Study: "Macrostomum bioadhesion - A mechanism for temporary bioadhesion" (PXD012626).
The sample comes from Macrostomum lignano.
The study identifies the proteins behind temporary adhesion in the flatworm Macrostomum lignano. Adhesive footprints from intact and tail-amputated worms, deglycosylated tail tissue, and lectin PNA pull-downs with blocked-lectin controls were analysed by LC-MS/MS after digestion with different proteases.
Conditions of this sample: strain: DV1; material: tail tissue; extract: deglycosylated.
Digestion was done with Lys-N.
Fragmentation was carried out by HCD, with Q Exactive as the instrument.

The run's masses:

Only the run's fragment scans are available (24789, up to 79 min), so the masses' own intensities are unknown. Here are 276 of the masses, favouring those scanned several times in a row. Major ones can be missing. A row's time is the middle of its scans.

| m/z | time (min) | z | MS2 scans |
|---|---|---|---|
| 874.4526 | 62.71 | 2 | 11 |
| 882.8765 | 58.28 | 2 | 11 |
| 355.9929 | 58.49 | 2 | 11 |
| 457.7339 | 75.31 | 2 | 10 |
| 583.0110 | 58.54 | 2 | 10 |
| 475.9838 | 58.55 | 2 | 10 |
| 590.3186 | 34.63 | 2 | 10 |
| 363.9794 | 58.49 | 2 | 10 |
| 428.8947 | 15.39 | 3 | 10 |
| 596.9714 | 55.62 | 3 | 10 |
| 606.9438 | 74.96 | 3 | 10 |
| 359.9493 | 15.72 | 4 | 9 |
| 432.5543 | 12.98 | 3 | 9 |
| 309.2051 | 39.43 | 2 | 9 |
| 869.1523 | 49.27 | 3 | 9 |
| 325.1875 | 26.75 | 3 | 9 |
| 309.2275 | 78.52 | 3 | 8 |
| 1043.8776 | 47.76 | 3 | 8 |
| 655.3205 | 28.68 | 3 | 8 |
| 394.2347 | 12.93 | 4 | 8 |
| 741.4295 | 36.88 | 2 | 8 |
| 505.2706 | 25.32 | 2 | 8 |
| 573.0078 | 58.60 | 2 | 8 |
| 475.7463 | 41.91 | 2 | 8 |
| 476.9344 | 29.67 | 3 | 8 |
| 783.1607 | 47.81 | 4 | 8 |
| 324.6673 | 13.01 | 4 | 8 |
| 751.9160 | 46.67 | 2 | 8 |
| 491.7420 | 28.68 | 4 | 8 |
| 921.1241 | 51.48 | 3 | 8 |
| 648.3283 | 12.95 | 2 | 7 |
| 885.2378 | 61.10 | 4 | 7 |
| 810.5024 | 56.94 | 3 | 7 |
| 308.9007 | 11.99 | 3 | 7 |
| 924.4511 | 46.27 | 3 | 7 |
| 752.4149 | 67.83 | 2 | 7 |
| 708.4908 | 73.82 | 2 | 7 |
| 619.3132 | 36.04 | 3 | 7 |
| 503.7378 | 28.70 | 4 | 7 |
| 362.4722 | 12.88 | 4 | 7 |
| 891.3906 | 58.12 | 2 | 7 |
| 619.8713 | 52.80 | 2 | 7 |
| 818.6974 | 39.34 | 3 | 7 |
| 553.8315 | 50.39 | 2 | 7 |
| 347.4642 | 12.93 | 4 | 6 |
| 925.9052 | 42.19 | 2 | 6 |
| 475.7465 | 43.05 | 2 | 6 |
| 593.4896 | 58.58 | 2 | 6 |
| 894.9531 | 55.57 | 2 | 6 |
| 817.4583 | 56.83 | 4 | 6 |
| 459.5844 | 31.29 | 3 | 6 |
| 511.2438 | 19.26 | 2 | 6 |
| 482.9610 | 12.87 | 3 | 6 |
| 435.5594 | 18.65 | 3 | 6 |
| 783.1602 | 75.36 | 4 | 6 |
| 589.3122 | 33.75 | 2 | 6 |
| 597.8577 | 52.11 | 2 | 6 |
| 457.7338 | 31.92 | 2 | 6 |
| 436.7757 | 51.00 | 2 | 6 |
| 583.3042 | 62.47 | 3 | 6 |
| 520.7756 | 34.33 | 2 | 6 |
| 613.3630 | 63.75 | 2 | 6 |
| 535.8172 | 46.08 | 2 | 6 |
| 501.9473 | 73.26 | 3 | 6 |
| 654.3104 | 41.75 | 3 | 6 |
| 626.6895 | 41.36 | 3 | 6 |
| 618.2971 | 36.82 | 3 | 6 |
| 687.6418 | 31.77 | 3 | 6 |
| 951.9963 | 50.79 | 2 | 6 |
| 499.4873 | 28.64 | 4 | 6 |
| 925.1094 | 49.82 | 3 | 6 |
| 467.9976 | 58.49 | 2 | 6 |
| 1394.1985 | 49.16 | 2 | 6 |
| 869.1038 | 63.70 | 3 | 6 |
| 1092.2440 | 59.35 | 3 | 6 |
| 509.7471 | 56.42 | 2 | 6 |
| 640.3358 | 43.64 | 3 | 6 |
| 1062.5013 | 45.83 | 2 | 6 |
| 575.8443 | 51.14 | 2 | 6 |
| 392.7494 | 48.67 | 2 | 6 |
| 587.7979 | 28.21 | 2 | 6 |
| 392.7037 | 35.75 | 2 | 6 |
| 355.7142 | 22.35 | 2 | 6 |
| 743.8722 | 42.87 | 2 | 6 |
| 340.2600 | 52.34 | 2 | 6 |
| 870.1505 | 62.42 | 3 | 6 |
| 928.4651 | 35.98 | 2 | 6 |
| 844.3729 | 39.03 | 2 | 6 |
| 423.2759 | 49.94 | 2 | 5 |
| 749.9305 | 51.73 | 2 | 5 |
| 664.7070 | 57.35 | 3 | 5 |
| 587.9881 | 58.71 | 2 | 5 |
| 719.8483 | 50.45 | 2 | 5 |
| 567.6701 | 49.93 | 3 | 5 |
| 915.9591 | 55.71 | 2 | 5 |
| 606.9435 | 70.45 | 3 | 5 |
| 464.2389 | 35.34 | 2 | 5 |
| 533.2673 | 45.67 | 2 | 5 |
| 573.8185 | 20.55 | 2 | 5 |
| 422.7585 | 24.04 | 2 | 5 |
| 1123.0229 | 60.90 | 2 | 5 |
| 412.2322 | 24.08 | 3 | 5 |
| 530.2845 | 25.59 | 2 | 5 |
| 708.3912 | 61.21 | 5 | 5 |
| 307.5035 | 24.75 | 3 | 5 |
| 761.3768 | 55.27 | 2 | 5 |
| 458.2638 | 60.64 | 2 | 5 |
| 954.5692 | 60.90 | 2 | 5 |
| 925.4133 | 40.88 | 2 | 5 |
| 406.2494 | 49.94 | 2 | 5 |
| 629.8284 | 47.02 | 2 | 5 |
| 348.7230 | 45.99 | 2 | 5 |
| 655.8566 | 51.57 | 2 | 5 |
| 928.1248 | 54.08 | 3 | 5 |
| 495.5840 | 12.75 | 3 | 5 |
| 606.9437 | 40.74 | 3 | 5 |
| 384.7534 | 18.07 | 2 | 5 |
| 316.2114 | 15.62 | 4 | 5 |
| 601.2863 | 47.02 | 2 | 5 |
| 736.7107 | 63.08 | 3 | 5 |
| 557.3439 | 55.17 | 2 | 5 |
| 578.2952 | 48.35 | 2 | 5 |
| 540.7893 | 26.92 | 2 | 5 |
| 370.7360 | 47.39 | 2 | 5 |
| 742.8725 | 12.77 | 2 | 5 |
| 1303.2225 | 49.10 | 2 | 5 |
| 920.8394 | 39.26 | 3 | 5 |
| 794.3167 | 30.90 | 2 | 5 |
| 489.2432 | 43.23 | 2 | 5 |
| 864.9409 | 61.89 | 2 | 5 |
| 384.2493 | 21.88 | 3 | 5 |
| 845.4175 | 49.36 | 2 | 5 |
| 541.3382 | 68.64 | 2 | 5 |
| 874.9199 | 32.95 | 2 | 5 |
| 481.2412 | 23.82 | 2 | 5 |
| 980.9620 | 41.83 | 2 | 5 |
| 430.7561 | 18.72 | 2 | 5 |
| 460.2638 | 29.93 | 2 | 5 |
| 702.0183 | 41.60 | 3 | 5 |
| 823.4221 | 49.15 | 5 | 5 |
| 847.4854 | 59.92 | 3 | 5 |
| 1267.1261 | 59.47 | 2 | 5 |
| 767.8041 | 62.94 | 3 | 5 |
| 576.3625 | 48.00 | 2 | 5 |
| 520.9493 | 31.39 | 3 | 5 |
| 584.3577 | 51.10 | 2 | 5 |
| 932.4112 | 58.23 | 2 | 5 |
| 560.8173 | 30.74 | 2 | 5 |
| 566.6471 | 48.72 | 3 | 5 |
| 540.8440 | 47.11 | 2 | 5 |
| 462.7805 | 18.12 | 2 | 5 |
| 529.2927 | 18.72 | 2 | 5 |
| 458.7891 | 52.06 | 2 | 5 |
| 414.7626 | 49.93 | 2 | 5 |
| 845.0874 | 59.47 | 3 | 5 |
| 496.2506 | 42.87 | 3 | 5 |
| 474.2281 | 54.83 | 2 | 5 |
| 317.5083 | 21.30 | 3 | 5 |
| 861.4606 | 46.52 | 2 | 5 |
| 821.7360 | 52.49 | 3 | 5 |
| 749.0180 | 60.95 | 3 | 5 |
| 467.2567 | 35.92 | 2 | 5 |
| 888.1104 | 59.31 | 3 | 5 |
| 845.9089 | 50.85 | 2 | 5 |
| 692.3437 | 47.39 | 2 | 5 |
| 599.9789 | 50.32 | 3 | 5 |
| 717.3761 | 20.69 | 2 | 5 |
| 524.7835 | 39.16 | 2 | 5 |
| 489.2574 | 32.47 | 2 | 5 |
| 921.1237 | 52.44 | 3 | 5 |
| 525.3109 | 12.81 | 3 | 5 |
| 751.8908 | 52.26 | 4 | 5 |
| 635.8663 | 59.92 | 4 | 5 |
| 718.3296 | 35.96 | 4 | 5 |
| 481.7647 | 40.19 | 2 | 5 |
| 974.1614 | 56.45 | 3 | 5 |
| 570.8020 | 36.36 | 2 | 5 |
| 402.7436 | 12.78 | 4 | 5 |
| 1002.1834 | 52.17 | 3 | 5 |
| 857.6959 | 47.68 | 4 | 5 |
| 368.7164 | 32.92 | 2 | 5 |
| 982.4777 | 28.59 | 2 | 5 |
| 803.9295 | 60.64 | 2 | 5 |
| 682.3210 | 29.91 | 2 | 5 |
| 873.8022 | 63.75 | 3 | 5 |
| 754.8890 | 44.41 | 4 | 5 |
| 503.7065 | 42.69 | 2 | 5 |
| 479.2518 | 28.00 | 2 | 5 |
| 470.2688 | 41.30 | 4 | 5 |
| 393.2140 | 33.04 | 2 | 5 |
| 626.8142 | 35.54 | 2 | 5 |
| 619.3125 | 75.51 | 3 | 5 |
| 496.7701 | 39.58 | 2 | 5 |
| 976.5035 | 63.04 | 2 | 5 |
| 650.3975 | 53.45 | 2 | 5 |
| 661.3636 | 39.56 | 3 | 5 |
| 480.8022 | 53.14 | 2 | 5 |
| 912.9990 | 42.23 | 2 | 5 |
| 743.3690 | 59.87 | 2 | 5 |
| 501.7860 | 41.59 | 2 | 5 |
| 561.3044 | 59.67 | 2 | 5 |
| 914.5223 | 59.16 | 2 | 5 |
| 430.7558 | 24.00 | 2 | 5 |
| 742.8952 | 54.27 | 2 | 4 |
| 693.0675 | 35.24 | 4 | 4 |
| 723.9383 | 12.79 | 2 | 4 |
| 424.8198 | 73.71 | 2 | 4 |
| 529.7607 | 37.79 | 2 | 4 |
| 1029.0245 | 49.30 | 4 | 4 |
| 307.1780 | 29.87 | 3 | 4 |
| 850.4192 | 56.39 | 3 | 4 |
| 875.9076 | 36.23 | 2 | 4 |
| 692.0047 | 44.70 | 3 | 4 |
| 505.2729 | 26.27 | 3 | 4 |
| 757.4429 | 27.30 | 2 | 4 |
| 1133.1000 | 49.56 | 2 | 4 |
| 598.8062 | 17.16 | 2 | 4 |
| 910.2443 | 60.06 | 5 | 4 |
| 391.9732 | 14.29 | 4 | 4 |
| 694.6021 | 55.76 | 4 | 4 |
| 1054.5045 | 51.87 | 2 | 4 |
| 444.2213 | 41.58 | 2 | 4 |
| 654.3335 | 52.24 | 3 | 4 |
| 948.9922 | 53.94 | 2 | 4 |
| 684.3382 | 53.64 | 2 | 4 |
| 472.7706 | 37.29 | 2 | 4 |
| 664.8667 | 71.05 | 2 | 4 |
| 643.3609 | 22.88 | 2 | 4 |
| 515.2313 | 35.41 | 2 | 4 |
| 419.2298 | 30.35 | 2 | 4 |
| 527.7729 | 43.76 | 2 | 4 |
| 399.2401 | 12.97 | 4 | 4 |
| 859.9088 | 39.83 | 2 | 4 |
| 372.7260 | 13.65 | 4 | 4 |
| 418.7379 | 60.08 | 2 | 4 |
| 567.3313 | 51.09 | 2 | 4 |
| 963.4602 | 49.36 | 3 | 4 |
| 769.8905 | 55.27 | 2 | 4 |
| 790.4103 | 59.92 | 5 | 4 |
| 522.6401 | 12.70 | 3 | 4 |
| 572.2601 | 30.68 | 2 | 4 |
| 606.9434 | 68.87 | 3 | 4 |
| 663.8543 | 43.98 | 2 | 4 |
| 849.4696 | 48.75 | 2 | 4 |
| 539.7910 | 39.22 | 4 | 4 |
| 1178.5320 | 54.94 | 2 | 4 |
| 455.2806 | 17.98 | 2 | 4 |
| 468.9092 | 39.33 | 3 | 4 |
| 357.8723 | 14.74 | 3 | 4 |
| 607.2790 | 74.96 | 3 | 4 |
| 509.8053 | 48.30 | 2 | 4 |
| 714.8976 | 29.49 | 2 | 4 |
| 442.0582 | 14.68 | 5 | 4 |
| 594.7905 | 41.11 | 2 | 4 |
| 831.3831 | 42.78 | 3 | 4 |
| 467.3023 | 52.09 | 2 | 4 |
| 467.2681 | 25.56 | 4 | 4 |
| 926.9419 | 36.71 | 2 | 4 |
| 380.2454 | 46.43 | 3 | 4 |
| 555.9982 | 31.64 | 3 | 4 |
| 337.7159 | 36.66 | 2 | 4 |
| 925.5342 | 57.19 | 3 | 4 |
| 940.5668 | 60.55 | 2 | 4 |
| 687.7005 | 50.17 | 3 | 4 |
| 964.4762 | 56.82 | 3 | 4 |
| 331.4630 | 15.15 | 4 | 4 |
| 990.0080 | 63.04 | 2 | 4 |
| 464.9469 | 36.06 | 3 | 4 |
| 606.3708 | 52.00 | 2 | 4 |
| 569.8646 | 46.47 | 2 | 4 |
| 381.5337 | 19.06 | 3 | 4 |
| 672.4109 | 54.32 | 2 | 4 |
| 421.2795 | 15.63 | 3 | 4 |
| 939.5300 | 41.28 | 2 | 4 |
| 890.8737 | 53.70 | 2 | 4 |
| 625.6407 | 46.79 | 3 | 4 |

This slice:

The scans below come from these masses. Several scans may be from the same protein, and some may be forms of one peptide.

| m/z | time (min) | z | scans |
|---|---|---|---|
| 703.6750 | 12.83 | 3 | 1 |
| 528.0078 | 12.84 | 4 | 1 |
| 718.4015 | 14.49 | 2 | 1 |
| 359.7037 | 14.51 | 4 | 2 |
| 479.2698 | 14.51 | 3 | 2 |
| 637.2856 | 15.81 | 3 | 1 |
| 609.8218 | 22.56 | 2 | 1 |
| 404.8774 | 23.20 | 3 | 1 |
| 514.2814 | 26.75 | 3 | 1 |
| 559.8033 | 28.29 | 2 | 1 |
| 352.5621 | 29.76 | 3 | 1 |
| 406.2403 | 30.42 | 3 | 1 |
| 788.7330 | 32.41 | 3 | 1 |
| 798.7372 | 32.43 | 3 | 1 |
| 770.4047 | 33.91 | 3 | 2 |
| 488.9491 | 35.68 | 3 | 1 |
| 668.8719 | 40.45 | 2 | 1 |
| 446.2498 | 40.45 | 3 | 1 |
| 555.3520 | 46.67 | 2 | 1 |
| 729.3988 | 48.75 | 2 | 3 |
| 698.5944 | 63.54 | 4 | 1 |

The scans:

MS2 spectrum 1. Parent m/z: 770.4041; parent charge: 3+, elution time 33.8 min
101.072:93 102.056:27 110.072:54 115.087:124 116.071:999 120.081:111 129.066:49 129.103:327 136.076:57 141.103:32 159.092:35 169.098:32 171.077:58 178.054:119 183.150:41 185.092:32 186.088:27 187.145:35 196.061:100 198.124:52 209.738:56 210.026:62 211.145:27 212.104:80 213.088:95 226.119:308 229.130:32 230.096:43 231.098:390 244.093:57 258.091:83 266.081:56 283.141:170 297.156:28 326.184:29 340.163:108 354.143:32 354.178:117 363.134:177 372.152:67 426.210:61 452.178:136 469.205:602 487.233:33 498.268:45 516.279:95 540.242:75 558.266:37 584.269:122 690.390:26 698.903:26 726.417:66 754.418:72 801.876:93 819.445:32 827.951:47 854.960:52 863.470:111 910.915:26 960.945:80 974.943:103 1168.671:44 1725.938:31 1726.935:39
Fragment annotation: y1 (116.071), y5-H2O (469.205), y2 (231.098), internal-PQ (226.119), internal-PQG (283.141), y6 (584.269), internal-APQG (354.178), b17++ (863.470), imm F (120.081), internal-PNQ (340.163), y2-H2O (213.088), b6 (516.279), imm Q (101.072), internal-NP (212.104), b15++ (754.418), internal-QGAD (372.152), b8 (726.417), internal-GAD (244.093), b17-NH3++ (854.960), internal-PQ-CO (198.124), internal-AG (129.066), b16++ (827.951), b6-H2O (498.268), b12 (1168.671), internal-PI-CO (183.150), b17 isotope (1726.935), internal-PNQFA (558.266), internal-PNQF (487.233), internal-AP-CO (141.103), internal-AP (169.098), b16-NH3++ (819.445), b17 (1725.938), internal-APQ (297.156), internal-PI (211.145), internal-QG (186.088), b14++ (690.390)
Peptide: KTAGGTPIKISNPNQFAPQGADP
Certainty: 90%

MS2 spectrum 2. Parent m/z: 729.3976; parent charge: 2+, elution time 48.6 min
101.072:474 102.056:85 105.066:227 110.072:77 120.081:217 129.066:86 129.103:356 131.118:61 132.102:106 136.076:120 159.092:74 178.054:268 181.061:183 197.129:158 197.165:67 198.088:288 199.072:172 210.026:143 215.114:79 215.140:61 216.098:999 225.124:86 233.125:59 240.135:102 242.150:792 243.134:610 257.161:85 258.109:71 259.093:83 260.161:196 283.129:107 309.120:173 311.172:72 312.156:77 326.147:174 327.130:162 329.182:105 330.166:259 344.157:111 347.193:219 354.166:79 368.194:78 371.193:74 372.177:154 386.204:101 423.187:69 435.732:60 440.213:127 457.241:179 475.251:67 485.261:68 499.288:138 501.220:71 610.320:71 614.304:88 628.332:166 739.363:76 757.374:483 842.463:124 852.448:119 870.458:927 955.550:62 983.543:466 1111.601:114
Fragment annotation: internal-QS (216.098), b7 (870.458), y2-H2O (242.150), y2-NH3 (243.134), b6 (757.374), imm Q (101.072), b8 (983.543), internal-QS-H2O (198.088), y3-NH3 (330.166), y3 (347.193), y2 (260.161), y4-H2O (457.241), internal-QSQ-H2O (326.147), b5 (628.332), internal-ELE (372.177), b4 (499.288), a7 (842.463), b7-H2O (852.448), b9 (1111.601), internal-QSQ (344.157), y1 (132.102), y3-H2O (329.182), b2-NH3 (240.135), b3 (386.204), imm E (102.056), b2 (257.161), internal-EE (259.093), internal-ELE-H2O (354.166), b3-H2O (368.194), b6-H2O (739.363), internal-QEL (371.193), b5-H2O (610.320), internal-ELEE (501.220), internal-QE (258.109), internal-LEEI (485.261), y4 (475.251), a8 (955.550), b7++ (435.732)
Peptide: KQELEEIIQSQL
Certainty: 99%

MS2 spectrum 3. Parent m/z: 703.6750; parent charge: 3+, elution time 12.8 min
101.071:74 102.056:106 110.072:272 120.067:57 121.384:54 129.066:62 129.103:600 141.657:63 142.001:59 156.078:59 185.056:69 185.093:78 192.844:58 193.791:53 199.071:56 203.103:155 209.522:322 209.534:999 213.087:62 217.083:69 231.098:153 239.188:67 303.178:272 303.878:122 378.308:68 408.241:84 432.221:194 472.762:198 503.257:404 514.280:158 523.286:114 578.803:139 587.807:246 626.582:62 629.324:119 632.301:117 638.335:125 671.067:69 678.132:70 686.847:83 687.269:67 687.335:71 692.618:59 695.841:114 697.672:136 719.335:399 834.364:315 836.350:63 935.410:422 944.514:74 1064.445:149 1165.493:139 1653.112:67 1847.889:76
Fragment annotation: b2++ (129.103), y9 (935.410), y5 (503.257), y7 (719.335), y8 (834.364), y3 (303.178), b12++ (587.807), b10++ (472.762), y4 (432.221), b11-H2O++ (514.280), internal-TT (203.103), internal-TE (231.098), y10 (1064.445), b12-H2O++ (578.803), y11 (1165.493), prec-H2O+++ (697.672), b13++ (638.335), b13-H2O++ (629.324), y6 (632.301), b14++ (695.841), b11++ (523.286), imm E (102.056), b9++ (408.241), b14-H2O++ (686.847), internal-TT-H2O (185.093), b10 (944.514), b14-NH3++ (687.335), internal-TD (217.083), b2-H2O (239.188), internal-TE-H2O (213.087), internal-TD-H2O (199.071)
Peptide: KKKGGGGTTETETDSEAEGRA
Certainty: 99%

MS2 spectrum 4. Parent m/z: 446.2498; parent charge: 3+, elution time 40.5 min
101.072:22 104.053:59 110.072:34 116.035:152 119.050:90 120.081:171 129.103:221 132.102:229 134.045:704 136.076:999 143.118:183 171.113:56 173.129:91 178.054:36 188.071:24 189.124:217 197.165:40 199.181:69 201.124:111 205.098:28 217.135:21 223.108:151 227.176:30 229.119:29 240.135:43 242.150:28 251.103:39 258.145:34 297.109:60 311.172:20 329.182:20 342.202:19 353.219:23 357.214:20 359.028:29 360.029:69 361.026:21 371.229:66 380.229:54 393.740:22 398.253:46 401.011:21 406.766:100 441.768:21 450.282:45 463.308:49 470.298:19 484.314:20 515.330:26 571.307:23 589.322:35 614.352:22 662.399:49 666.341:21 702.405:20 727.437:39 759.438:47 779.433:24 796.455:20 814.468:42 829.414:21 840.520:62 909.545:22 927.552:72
Fragment annotation: imm Y (136.076), y1 (134.045), y1-H2O (116.035), internal-SY-CO (223.108), internal-IS (201.124), internal-IS-CO (173.129), internal-LL-CO (199.181), b3 (371.229), b7 (840.520), y2 (297.109), b2-H2O (240.135), internal-SY (251.103), b6 (727.437), b2 (258.145), internal-LL (227.176), internal-DL (229.119), b3-H2O (353.219), b5 (614.352), internal-IKD (357.214), internal-IKDL (470.298), internal-DLL (342.202)
Peptide: KEIKDLLISYD
Certainty: 95%

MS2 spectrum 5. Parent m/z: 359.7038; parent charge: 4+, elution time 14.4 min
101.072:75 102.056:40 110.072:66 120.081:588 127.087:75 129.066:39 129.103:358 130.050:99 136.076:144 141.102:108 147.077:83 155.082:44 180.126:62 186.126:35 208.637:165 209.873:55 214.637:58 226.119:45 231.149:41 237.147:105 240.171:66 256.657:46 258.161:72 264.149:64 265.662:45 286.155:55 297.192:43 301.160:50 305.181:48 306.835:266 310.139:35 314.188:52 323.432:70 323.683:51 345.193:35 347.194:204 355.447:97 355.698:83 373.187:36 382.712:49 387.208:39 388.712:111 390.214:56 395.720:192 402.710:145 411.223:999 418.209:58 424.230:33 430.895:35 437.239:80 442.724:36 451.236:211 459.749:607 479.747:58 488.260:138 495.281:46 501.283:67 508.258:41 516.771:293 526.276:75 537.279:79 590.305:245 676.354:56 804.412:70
Fragment annotation: y7++ (411.223), y8++ (459.749), imm F (120.081), b2++ (129.103), y10++ (516.771), y8+++ (306.835), y11++ (590.305), y8-NH3++ (451.236), y5++ (347.194), y7-NH3++ (402.710), imm Y (136.076), y9++ (488.260), y1-NH3 (130.050), prec-NH3++++ (355.447), y1 (147.077), prec-NH3++++ isotope (355.698), y4 (537.279), internal-GP-CO (127.087), imm Q (101.072), y7-NH3 (804.412), b5-NH3 (501.283), b2-NH3 (240.171), y9-NH3++ (479.747), internal-KFGG (390.214), y5-NH3 (676.354), y6++ (382.712), internal-PGA (226.119), internal-GP (155.082), y10-NH3++ (508.258), b4++ (231.149), y1-H2O (129.066), y2 (310.139)
Peptide: KKFGGPGARARYQ
Certainty: 99%

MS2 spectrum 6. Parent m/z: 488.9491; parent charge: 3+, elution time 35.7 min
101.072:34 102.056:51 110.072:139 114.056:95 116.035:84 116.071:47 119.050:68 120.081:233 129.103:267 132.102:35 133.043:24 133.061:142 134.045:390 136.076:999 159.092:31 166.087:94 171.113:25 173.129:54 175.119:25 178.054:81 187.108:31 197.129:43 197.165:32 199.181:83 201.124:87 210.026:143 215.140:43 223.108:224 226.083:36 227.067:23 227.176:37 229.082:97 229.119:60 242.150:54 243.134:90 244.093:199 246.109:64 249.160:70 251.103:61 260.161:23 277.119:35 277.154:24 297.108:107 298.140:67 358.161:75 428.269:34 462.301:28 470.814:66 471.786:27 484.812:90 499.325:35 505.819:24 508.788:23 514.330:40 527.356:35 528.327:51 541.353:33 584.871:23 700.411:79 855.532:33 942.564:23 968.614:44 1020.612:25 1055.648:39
Relative to scan 4, this peptide measures about 128.10 Da heavier. Shared peaks include that scan's y1 and y2. Shifted by that mass: scan 4's b3 to 499.325 (b4 here), b6 to 855.532 (b7 here), b7 to 968.614 (b8 here).
Fragment annotation: imm Y (136.076), y1 (134.045), b2++ (129.103), y2 (297.108), b8++ (484.812), y1-H2O (116.035), imm E (102.056), b8 (968.614), b4 (499.325), b7++ (428.269), b7 (855.532), b9++ (541.353), b10++ (584.871)
Peptide: KKEIKDLLISYD
Certainty: 99%

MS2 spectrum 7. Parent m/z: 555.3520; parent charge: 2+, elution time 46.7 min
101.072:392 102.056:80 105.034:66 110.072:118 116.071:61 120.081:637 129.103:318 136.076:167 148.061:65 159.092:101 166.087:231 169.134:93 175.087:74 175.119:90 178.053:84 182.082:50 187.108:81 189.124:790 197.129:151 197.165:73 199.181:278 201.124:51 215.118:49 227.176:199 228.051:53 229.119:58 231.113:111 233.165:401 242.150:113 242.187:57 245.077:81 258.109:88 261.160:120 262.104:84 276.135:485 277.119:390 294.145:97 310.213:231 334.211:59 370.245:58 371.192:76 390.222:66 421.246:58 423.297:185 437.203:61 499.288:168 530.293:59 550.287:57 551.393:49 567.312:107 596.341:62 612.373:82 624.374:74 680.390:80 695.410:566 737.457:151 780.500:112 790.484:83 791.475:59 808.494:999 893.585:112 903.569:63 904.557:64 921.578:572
Fragment annotation: b7 (808.494), y2 (189.124), b8 (921.578), b6 (695.410), imm Q (101.072), internal-PVL (310.213), internal-PVLL (423.297), b4 (499.288), a7 (780.500), a8 (893.585), b7-H2O (790.484), imm E (102.056), internal-LQE (371.192), b8-NH3 (904.557), b8-H2O (903.569), b5 (596.341), b7-NH3 (791.475), b3 (370.245), b2 (242.187)
Peptide: KLQEPVLLLG
Certainty: 99%

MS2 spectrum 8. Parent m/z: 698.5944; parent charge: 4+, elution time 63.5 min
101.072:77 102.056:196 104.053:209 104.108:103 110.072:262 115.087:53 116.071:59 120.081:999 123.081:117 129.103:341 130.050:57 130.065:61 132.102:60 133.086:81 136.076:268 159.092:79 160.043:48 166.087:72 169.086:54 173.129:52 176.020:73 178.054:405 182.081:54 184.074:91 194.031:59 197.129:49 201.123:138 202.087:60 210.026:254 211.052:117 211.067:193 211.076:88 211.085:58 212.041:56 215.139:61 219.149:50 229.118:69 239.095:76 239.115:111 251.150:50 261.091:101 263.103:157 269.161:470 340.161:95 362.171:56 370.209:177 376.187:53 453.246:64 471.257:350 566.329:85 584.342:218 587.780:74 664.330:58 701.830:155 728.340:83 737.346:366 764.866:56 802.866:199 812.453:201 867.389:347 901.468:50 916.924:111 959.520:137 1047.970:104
Fragment annotation: imm F (120.081), y2 (269.161), b14++ (737.346), y4 (471.257), b16++ (867.389), b2++ (129.103), imm H (110.072), y5 (584.342), imm M (104.053), y7 (812.453), b15++ (802.866), imm E (102.056), y3 (370.209), internal-FD (263.103), b13++ (701.830), internal-EV-CO (201.123), y8 (959.520), internal-TH (239.115), b17++ (916.924), b19++ (1047.970), internal-ME (261.091), internal-TTH (340.161), y5-H2O (566.329), b14-H2O++ (728.340), b11++ (587.780), internal-EV (229.118), y4-H2O (453.246), internal-LT (215.139), y1 (132.102), internal-VFD (362.171), internal-EVF (376.187), y2-H2O (251.150), internal-LT-H2O (197.129)
Peptide: KKGLENETC(+57.02)GGPMAMEVFDLLTTHI
Certainty: 99%

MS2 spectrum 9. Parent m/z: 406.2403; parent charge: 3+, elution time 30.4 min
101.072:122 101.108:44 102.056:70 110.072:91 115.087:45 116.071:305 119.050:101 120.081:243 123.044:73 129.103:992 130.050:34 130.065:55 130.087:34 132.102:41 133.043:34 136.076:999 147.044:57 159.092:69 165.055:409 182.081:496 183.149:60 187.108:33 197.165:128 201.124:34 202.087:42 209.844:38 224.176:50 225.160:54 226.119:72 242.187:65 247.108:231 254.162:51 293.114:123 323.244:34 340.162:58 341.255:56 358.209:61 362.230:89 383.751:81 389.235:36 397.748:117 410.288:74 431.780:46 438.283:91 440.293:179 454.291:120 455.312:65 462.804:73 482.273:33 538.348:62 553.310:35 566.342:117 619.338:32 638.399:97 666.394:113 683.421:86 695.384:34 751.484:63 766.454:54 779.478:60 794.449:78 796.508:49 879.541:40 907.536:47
Fragment annotation: imm Y (136.076), y1 (182.081), y2-NH3 (293.114), imm Q (101.072), b8++ (454.291), b7++ (397.748), internal-PRALQ (566.342), internal-PRAL (438.283), b6++ (362.230), imm E (102.056), b2 (242.187), b3 (341.255), b2-NH3 (225.160), b2-H2O (224.176), a1 (101.108), b7-NH3++ (389.235), b3-H2O (323.244), internal-VEPR (482.273)
Peptide: KLVEPRALQY
Certainty: 99%

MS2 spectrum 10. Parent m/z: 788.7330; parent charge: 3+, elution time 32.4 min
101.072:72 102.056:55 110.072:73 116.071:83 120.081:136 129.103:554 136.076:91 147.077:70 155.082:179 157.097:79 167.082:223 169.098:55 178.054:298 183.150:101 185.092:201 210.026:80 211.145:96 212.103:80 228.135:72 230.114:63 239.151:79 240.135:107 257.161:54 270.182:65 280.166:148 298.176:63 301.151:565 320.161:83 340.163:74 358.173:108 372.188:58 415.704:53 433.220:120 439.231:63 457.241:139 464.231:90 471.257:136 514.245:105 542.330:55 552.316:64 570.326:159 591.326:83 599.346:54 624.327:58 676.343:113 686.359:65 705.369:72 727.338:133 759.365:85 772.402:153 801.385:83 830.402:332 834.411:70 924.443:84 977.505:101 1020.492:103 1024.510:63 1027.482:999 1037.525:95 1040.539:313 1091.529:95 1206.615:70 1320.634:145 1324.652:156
Fragment annotation: y11 (1027.482), y4 (301.151), b9 (830.402), b11 (1040.539), y14 (1324.652), internal-LPS-H2O (280.166), y11++ (514.245), b10++ (464.231), b8 (759.365), y9 (801.385), internal-PGG (212.103), imm Q (101.072), y2 (147.077), b13-H2O (1206.615), y8 (686.359), internal-LPS (298.176), internal-ASA (230.114), y5 (372.188), imm E (102.056), b9++ (415.704)
Peptide: KSQAGASEAPLPSIPEDRASAPGGA
Certainty: 85%

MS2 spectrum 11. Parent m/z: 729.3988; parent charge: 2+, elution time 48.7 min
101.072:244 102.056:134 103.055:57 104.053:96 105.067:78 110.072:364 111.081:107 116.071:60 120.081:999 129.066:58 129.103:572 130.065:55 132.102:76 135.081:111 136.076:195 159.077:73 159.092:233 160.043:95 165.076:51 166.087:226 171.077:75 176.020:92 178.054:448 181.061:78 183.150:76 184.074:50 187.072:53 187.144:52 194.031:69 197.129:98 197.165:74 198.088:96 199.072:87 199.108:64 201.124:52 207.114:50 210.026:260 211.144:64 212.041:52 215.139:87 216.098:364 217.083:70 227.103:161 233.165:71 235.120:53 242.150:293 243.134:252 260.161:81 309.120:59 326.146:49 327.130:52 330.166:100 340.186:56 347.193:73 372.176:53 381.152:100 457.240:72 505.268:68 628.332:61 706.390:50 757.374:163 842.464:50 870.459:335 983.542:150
Same precursor as scan 2 and at about the same time. Shared peaks include that scan's b5, b6, b7, b8, y1, y2 and y3.
Fragment annotation: b7 (870.459), y2-H2O (242.150), y2-NH3 (243.134), imm Q (101.072), b6 (757.374), b8 (983.542), imm E (102.056), y3-NH3 (330.166), y2 (260.161), y1 (132.102), y3 (347.193), y4-H2O (457.240), b5 (628.332), a7 (842.464)
Peptide: KQELEEIIQSQL
Certainty: 99%

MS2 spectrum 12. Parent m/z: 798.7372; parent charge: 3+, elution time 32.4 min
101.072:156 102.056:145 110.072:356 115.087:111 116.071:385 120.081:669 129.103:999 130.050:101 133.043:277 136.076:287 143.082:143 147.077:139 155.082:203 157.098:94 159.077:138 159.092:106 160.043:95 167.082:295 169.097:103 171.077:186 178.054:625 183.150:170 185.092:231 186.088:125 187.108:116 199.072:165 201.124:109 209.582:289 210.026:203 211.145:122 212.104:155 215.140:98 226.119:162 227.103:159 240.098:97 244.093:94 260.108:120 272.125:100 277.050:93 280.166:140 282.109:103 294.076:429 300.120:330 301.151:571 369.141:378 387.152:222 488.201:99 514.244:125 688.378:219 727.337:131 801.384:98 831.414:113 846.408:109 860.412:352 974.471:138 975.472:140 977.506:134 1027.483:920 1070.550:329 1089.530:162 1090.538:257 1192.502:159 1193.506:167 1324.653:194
Fragment annotation: y11 (1027.483), y4 (301.151), b9 (860.412), b11 (1070.550), y14 (1324.653), internal-APG (226.119), imm Q (101.072), internal-PGG (212.104), imm E (102.056), y2 (147.077), y3-H2O (186.088), y11++ (514.244), b17-NH3++ (846.408), y9 (801.384)
Peptide: KSQTGASEAPLPSIPEDRASAPGGA
Certainty: 90%

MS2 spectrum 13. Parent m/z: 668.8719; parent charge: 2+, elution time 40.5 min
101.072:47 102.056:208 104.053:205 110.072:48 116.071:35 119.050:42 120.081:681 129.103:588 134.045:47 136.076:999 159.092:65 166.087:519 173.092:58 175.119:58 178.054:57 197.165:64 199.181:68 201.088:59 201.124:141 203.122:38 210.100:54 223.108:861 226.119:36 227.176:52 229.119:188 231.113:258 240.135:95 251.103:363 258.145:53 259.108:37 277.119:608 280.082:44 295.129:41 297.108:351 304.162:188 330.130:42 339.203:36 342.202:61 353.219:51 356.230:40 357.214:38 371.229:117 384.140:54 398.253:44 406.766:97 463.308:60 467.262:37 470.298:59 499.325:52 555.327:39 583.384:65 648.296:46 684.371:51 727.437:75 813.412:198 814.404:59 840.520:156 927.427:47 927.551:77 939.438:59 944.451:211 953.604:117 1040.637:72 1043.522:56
The same neutral mass as scan 4, at another charge and at about the same time. Recurring here: scan 4's b2, b3, b6, b7, y1 and y2.
Fragment annotation: imm Y (136.076), y2 (297.108), imm E (102.056), b7 (840.520), b8 (953.604), b3 (371.229), b2-H2O (240.135), b6 (727.437), b9 (1040.637), internal-DLL (342.202), internal-IKDL (470.298), y3 (384.140), b2 (258.145), b4 (499.325), b3-H2O (353.219), y1 (134.045), internal-IKD (357.214)
Peptide: KEIKDLLISYD
Certainty: 99%

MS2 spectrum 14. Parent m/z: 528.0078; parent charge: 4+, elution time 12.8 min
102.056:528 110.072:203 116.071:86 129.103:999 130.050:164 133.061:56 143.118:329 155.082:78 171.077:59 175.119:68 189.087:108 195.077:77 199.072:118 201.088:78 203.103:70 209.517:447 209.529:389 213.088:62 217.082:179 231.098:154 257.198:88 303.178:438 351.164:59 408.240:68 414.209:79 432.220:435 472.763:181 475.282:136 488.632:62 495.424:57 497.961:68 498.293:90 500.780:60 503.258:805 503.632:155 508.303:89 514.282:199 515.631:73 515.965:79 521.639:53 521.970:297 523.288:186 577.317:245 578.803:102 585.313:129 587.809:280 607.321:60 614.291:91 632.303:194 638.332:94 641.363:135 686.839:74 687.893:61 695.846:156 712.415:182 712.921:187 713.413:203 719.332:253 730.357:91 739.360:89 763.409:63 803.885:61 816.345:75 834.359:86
The same neutral mass as scan 3, in a different charge state and at about the same time. Recurring here: that scan's b13++, b14++, y3, y4, y5, y6, y7 and y8.
Fragment annotation: b2++ (129.103), y5 (503.258), imm E (102.056), y3 (303.178), y4 (432.220), b12++ (587.809), y7 (719.332), b11-H2O++ (514.282), y6 (632.303), b11++ (523.288), b10++ (472.763), internal-TD (217.082), b14++ (695.846), internal-TE (231.098), internal-TD-H2O (199.072), internal-TD-CO (189.087), b12-H2O++ (578.803), b13++ (638.332), b15-H2O++ (730.357), y6-H2O (614.291), b15++ (739.360), b2 (257.198), y8 (834.359), y4-H2O (414.209), internal-EA (201.088), y8-H2O (816.345), b14-H2O++ (686.839), internal-TT (203.103), b9++ (408.240), internal-TE-H2O (213.088), b16++ (803.885), y7-H2O++ (351.164)
Peptide: KKKGGGGTTETETDSEAEGRA
Certainty: 99%

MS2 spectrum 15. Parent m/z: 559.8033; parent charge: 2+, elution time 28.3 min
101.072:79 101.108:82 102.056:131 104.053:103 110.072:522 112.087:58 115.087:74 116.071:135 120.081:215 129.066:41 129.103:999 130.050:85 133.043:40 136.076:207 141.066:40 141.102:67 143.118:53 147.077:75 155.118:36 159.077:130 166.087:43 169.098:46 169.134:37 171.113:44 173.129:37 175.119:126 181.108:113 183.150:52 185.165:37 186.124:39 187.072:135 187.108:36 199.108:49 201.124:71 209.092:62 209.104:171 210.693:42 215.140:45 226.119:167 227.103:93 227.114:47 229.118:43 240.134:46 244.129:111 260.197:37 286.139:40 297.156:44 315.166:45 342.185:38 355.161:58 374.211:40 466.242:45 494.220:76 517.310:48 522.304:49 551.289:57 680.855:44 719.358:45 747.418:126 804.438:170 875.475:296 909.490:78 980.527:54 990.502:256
Fragment annotation: y8 (875.475), y9 (990.502), imm F (120.081), y7 (804.438), b2-H2O (226.119), y6 (747.418), b2 (244.129), b2-NH3 (227.103), a1 (101.108), imm Q (101.072), imm R-NH3 (112.087), b4-NH3 (355.161), prec-NH3++ (551.289), y4 (522.304), b3 (315.166), b3-H2O (297.156), y1 (166.087), y6++ (374.211)
Peptide: KDAGPQSRLF
Certainty: 99%

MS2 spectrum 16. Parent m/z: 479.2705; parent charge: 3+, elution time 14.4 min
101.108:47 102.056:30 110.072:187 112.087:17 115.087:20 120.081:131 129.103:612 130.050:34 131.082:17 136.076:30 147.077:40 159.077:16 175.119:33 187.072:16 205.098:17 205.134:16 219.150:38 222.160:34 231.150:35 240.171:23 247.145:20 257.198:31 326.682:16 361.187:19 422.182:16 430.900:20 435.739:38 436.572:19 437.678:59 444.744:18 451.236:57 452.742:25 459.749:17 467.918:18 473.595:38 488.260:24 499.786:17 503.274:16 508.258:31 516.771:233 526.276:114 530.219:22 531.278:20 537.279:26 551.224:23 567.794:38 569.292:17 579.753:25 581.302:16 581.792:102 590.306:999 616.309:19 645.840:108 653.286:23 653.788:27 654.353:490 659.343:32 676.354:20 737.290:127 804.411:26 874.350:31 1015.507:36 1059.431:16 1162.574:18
Same neutral mass as scan 5, at another charge and at about the same time. The peaks in common include scan 5's b2++, b4++, y1, y4, y8++, y9++, y10++ and y11++.
Fragment annotation: y11++ (590.306), b2++ (129.103), y12++ (654.353), y10++ (516.771), imm F (120.081), y12-NH3++ (645.840), y11-NH3++ (581.792), y8-NH3++ (451.236), a1 (101.108), y1 (147.077), prec-NH3+++ (473.595), y10-NH3 (1015.507), b4++ (231.150), y1-NH3 (130.050), y10-NH3++ (508.258), b2 (257.198), imm Y (136.076), y7-NH3 (804.411), y4 (537.279), y9++ (488.260), b2-NH3 (240.171), y5-NH3 (676.354), y12+++ (436.572), y11-NH3 (1162.574), internal-FG (205.098), imm R-NH3 (112.087), y8++ (459.749)
Peptide: KKFGGPGARARYQ
Certainty: 99%

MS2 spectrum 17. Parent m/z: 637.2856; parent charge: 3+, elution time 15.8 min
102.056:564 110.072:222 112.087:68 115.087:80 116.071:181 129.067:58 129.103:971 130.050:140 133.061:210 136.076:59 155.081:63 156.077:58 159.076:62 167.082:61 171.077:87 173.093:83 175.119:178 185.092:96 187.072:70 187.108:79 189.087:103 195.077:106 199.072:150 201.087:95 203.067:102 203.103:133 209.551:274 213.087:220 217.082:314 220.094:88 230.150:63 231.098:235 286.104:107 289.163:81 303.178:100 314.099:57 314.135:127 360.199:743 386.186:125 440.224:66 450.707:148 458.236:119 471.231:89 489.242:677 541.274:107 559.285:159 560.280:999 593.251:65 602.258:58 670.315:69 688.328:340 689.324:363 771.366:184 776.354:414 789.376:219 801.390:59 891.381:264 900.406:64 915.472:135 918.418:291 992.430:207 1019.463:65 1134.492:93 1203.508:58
Fragment annotation: y6 (560.280), y4 (360.199), y5 (489.242), imm E (102.056), y8 (776.354), y7 (689.324), b8 (688.328), internal-TD (217.082), b10 (918.418), y9 (891.381), internal-TE (231.098), internal-TE-H2O (213.087), b9 (789.376), y10 (992.430), b9-H2O (771.366), b7 (559.285), internal-TD-H2O (199.072), b10-H2O++ (450.707), internal-TT (203.103), b9-H2O++ (386.186), b6 (458.236), b7-H2O (541.274), internal-TD-CO (189.087), internal-DS (203.067), y3 (303.178), internal-TT-H2O (185.092), internal-EA (201.087), b12 (1134.492), y5-H2O (471.231), internal-EA-CO (173.093), internal-EG (187.072), b8-H2O (670.315), imm R-NH3 (112.087), b6-H2O (440.224), b11 (1019.463), b10-H2O (900.406), internal-GT (159.076), b13-H2O (1203.508), b13-H2O++ (602.258)
Peptide: KGGGGTTETETDSEAEGGRA
Certainty: 99%

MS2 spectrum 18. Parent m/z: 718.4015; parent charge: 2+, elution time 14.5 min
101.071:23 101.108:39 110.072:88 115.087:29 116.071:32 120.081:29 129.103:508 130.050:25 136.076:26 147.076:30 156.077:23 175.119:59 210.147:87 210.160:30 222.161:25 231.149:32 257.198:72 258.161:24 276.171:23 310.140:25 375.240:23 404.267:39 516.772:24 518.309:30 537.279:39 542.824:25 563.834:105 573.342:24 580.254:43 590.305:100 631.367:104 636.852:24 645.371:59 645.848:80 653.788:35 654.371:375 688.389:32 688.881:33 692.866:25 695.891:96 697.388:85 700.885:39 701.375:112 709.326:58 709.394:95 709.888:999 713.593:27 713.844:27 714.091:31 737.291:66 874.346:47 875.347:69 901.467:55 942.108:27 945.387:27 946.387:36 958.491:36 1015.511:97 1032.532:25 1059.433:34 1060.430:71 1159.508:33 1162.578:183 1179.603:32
Same neutral mass as scan 16, in a different charge state and at about the same time. Recurring here: scan 16's b2, y1, y4, y10++ and y11++.
Fragment annotation: prec-NH3++ (709.888), b7-H2O (654.371), y11-NH3 (1162.578), b11++ (563.834), y11++ (590.305), y10-NH3 (1015.511), prec-H2O++ (709.394), b2 (257.198), b12++ (645.371), y8-NH3 (901.467), b3 (404.267), y4 (537.279), a1 (101.108), y9-NH3 (958.491), y11 (1179.603), b5 (518.309), y1 (147.076), imm F (120.081), imm Y (136.076), y10 (1032.532), y2 (310.140), y1-NH3 (130.050), b12-NH3++ (636.852), y10++ (516.772), imm Q (101.071), internal-KF (276.171)
Peptide: KKFGGPGARARYQ
Certainty: 99%

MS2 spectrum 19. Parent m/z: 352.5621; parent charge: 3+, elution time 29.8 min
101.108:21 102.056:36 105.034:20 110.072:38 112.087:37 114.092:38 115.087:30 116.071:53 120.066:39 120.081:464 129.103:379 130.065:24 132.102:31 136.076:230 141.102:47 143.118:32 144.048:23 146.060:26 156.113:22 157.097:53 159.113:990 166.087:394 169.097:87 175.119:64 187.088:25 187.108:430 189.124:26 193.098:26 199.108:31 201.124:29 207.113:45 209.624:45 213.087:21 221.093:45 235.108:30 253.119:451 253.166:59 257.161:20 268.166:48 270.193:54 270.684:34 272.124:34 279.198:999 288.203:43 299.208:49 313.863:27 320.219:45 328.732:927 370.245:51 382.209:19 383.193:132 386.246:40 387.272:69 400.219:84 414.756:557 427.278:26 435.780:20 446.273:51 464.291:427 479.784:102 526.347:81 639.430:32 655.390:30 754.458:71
Fragment annotation: y5++ (328.732), y8++ (464.291), b4-NH3 (383.193), b2-NH3 (169.097), b4 (400.219), y4-NH3 (526.347), y6-NH3 (754.458), y3 (387.272), y3-NH3 (370.245), b3-NH3 (268.166), y5-NH3++ (320.219), y6++ (386.246), imm R-NH3 (112.087), internal-GVD (272.124), y5-NH3 (639.430), a1 (101.108), y7++ (435.780), y2-NH3 (257.161), b4-H2O (382.209)
Peptide: KGVDIRIRV
Certainty: 99%

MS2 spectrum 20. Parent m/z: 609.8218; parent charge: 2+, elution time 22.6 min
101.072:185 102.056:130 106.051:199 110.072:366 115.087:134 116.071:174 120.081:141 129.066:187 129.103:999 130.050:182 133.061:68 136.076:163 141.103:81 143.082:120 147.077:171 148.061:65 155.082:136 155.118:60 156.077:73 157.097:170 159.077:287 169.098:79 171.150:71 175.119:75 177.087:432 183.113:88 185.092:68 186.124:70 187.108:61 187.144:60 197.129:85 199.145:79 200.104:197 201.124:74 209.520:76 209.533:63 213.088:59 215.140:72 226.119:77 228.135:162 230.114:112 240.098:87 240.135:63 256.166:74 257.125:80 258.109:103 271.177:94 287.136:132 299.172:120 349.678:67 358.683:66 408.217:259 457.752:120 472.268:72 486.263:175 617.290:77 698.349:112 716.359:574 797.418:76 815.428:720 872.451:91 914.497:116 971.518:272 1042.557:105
Fragment annotation: internal-VG-CO (129.103), b9 (815.428), b8 (716.359), y2 (177.087), y2-H2O (159.077), b11 (971.518), b9++ (408.217), y1 (106.051), internal-GAA (200.104), internal-GA (129.066), internal-GA-CO (101.072), b11++ (486.263), internal-VG (157.097), internal-VGA (228.135), internal-AA-CO (115.087), y4-H2O (287.136), b10++ (457.752), internal-AA (143.082), internal-VGAA (299.172), b10 (914.497), b8-H2O (698.349), y3-H2O (230.114), b12 (1042.557), b3 (271.177), b2-NH3 (183.113), internal-SV-H2O (169.098), internal-VV (199.145), b7 (617.290), b9-H2O (797.418), internal-VVG (256.166), internal-VV-CO (171.150), b8-H2O++ (349.678), b8++ (358.683), internal-SV (187.108)
Peptide: KAASDGSVVVGAAS
Certainty: 99%

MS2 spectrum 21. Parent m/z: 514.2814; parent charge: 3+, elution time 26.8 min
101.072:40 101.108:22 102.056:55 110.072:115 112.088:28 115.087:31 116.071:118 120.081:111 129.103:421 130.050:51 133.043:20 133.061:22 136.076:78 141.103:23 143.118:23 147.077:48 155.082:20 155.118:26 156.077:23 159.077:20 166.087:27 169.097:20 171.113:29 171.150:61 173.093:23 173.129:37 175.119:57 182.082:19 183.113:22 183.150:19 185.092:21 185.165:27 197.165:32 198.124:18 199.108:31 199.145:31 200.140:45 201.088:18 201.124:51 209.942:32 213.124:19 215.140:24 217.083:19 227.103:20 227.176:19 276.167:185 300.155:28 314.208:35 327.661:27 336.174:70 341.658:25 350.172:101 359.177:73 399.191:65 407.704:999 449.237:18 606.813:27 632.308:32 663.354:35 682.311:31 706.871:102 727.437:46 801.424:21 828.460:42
Fragment annotation: y6++ (407.704), y1 (116.071), y12++ (706.871), y5-H2O++ (350.172), y5++ (359.177), y6-NH3++ (399.191), imm E (102.056), internal-SL (201.124), b7 (727.437), internal-SL-CO (173.129), y11++ (663.354), internal-SLL (314.208), b2-NH3 (199.108), internal-VA (171.113), imm R-NH3 (112.088), y10++ (606.813), internal-VA-CO (143.118), internal-SL-H2O (183.113), a1 (101.108), imm C(cam) (133.043), y2-H2O (227.103), internal-LL (227.176), b2-H2O (198.124)
Peptide: KSLLVADPRRC(+57.02)EP
Certainty: 99%

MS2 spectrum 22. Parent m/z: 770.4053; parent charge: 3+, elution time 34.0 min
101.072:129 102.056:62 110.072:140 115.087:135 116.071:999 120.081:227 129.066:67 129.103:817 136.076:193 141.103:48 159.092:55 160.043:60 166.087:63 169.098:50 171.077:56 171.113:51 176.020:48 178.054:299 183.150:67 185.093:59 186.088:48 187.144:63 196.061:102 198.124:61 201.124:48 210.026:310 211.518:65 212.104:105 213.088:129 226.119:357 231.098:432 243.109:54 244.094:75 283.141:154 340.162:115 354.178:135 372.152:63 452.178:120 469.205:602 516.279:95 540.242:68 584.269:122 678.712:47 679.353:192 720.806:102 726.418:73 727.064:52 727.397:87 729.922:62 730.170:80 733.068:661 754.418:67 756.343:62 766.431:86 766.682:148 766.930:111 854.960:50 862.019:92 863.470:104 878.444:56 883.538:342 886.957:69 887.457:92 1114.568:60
Same precursor as scan 1 and at about the same time. Shared peaks include scan 1's b6, b8, b15++, b17++, y1, y2 and y6.
Fragment annotation: y1 (116.071), y5-H2O (469.205), y2 (231.098), imm F (120.081), internal-PQG (283.141), internal-APQG (354.178), y2-H2O (213.088), imm Q (101.072), y6 (584.269), internal-PNQ (340.162), b17++ (863.470), b6 (516.279), internal-GAD (244.094), b8 (726.418), b15++ (754.418), internal-QGAD (372.152), b17-NH3++ (854.960), internal-AGG (186.088)
Peptide: KTAGGTPIKISNPNQFAPQGADP
Certainty: 90%

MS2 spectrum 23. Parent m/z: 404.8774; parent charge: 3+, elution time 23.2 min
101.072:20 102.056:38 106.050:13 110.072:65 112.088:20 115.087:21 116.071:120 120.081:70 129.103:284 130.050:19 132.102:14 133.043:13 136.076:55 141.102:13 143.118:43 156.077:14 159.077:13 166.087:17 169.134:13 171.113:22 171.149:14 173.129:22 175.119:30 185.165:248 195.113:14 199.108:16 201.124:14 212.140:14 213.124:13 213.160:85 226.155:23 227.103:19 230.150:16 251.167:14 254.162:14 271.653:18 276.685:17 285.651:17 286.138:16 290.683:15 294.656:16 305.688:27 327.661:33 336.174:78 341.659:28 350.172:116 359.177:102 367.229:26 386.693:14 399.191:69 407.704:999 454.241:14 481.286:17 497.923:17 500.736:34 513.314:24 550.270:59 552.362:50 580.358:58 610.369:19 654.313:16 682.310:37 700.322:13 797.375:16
Compared with scan 21, this peptide measures about 328.21 Da lighter. The peaks in common include that scan's y1, y5++ and y6++.
Fragment annotation: y6++ (407.704), a2 (185.165), y1 (116.071), y5-H2O++ (350.172), y5++ (359.177), b2 (213.160), y6-NH3++ (399.191), y9++ (550.270), internal-VA-CO (143.118), imm E (102.056), y8++ (500.736), internal-VA (171.113), imm R-NH3 (112.088), y2-H2O (227.103), y6-NH3 (797.375), internal-VAD (286.138), internal-PR (254.162), imm C(cam) (133.043), y5-NH3 (700.322)
Peptide: LVADPRRC(+57.02)EP
Certainty: 99%

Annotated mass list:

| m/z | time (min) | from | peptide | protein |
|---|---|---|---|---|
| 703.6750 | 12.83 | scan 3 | KKKGGGGTTETETDSEAEGRA | a variant or close relative of Uncharacterized protein (A0A267H8C2) |
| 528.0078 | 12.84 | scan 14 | KKKGGGGTTETETDSEAEGRA | a variant or close relative of Uncharacterized protein (A0A267H8C2) |
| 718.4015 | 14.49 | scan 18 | KKFGGPGARARYQ | Small ribosomal subunit protein uS9 (A0A267DZ37) |
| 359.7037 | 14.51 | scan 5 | KKFGGPGARARYQ | Small ribosomal subunit protein uS9 (A0A267DZ37) |
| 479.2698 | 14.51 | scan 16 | KKFGGPGARARYQ | Small ribosomal subunit protein uS9 (A0A267DZ37) |
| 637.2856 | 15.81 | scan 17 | KGGGGTTETETDSEAEGGRA | Uncharacterized protein (A0A267H8C2) |
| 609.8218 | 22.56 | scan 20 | KAASDGSVVVGAAS | Uncharacterized protein (A0A267H8C2) |
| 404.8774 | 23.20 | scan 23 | LVADPRRC(+57.02)EP | Small ribosomal subunit protein uS9 (A0A267DZ37) |
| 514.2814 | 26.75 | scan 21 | KSLLVADPRRC(+57.02)EP | Small ribosomal subunit protein uS9 (A0A267DZ37) |
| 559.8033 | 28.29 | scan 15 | KDAGPQSRLF | Uncharacterized protein (A0A267H8C2) |
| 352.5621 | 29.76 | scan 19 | KGVDIRIRV | Small ribosomal subunit protein uS9 (A0A267DZ37) |
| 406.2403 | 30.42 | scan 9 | KLVEPRALQY | Small ribosomal subunit protein uS9 (A0A267DZ37) |
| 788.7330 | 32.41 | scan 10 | KSQAGASEAPLPSIPEDRASAPGGA | Uncharacterized protein (A0A267H8C2) |
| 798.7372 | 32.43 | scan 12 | KSQTGASEAPLPSIPEDRASAPGGA | a variant or close relative of Uncharacterized protein (A0A267H8C2) |
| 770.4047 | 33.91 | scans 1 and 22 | KTAGGTPIKISNPNQFAPQGADP | Uncharacterized protein (A0A267H8C2) |
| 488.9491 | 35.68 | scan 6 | KKEIKDLLISYD | Small ribosomal subunit protein uS9 (A0A267DZ37) |
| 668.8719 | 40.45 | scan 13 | KEIKDLLISYD | Small ribosomal subunit protein uS9 (A0A267DZ37) |
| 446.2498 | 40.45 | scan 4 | KEIKDLLISYD | Small ribosomal subunit protein uS9 (A0A267DZ37) |
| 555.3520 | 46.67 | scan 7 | KLQEPVLLLG | Small ribosomal subunit protein uS9 (A0A267DZ37) |
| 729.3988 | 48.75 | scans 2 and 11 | KQELEEIIQSQL | Uncharacterized protein (A0A267H8C2) |
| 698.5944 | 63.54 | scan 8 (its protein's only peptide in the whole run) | KKGLENETC(+57.02)GGPMAMEVFDLLTTHI | a variant or close relative of WSC domain-containing protein (A0A267DYE1) (rests on one peptide) |

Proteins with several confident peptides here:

- Scans 1, 2, 3, 10, 11, 12, 14, 15, 17, 20 and 22: 8 peptides of Uncharacterized protein (BOX15_Mlig022882g3, A0A267H8C2) or of its close relatives.
- Scans 4, 5, 6, 7, 9, 13, 16, 18, 19, 21 and 23: 8 peptides of Small ribosomal subunit protein uS9 (BOX15_Mlig004052g1, A0A267DZ37). These scans cover residues 47-66, 71-79 and 112-149 of its 153 residues.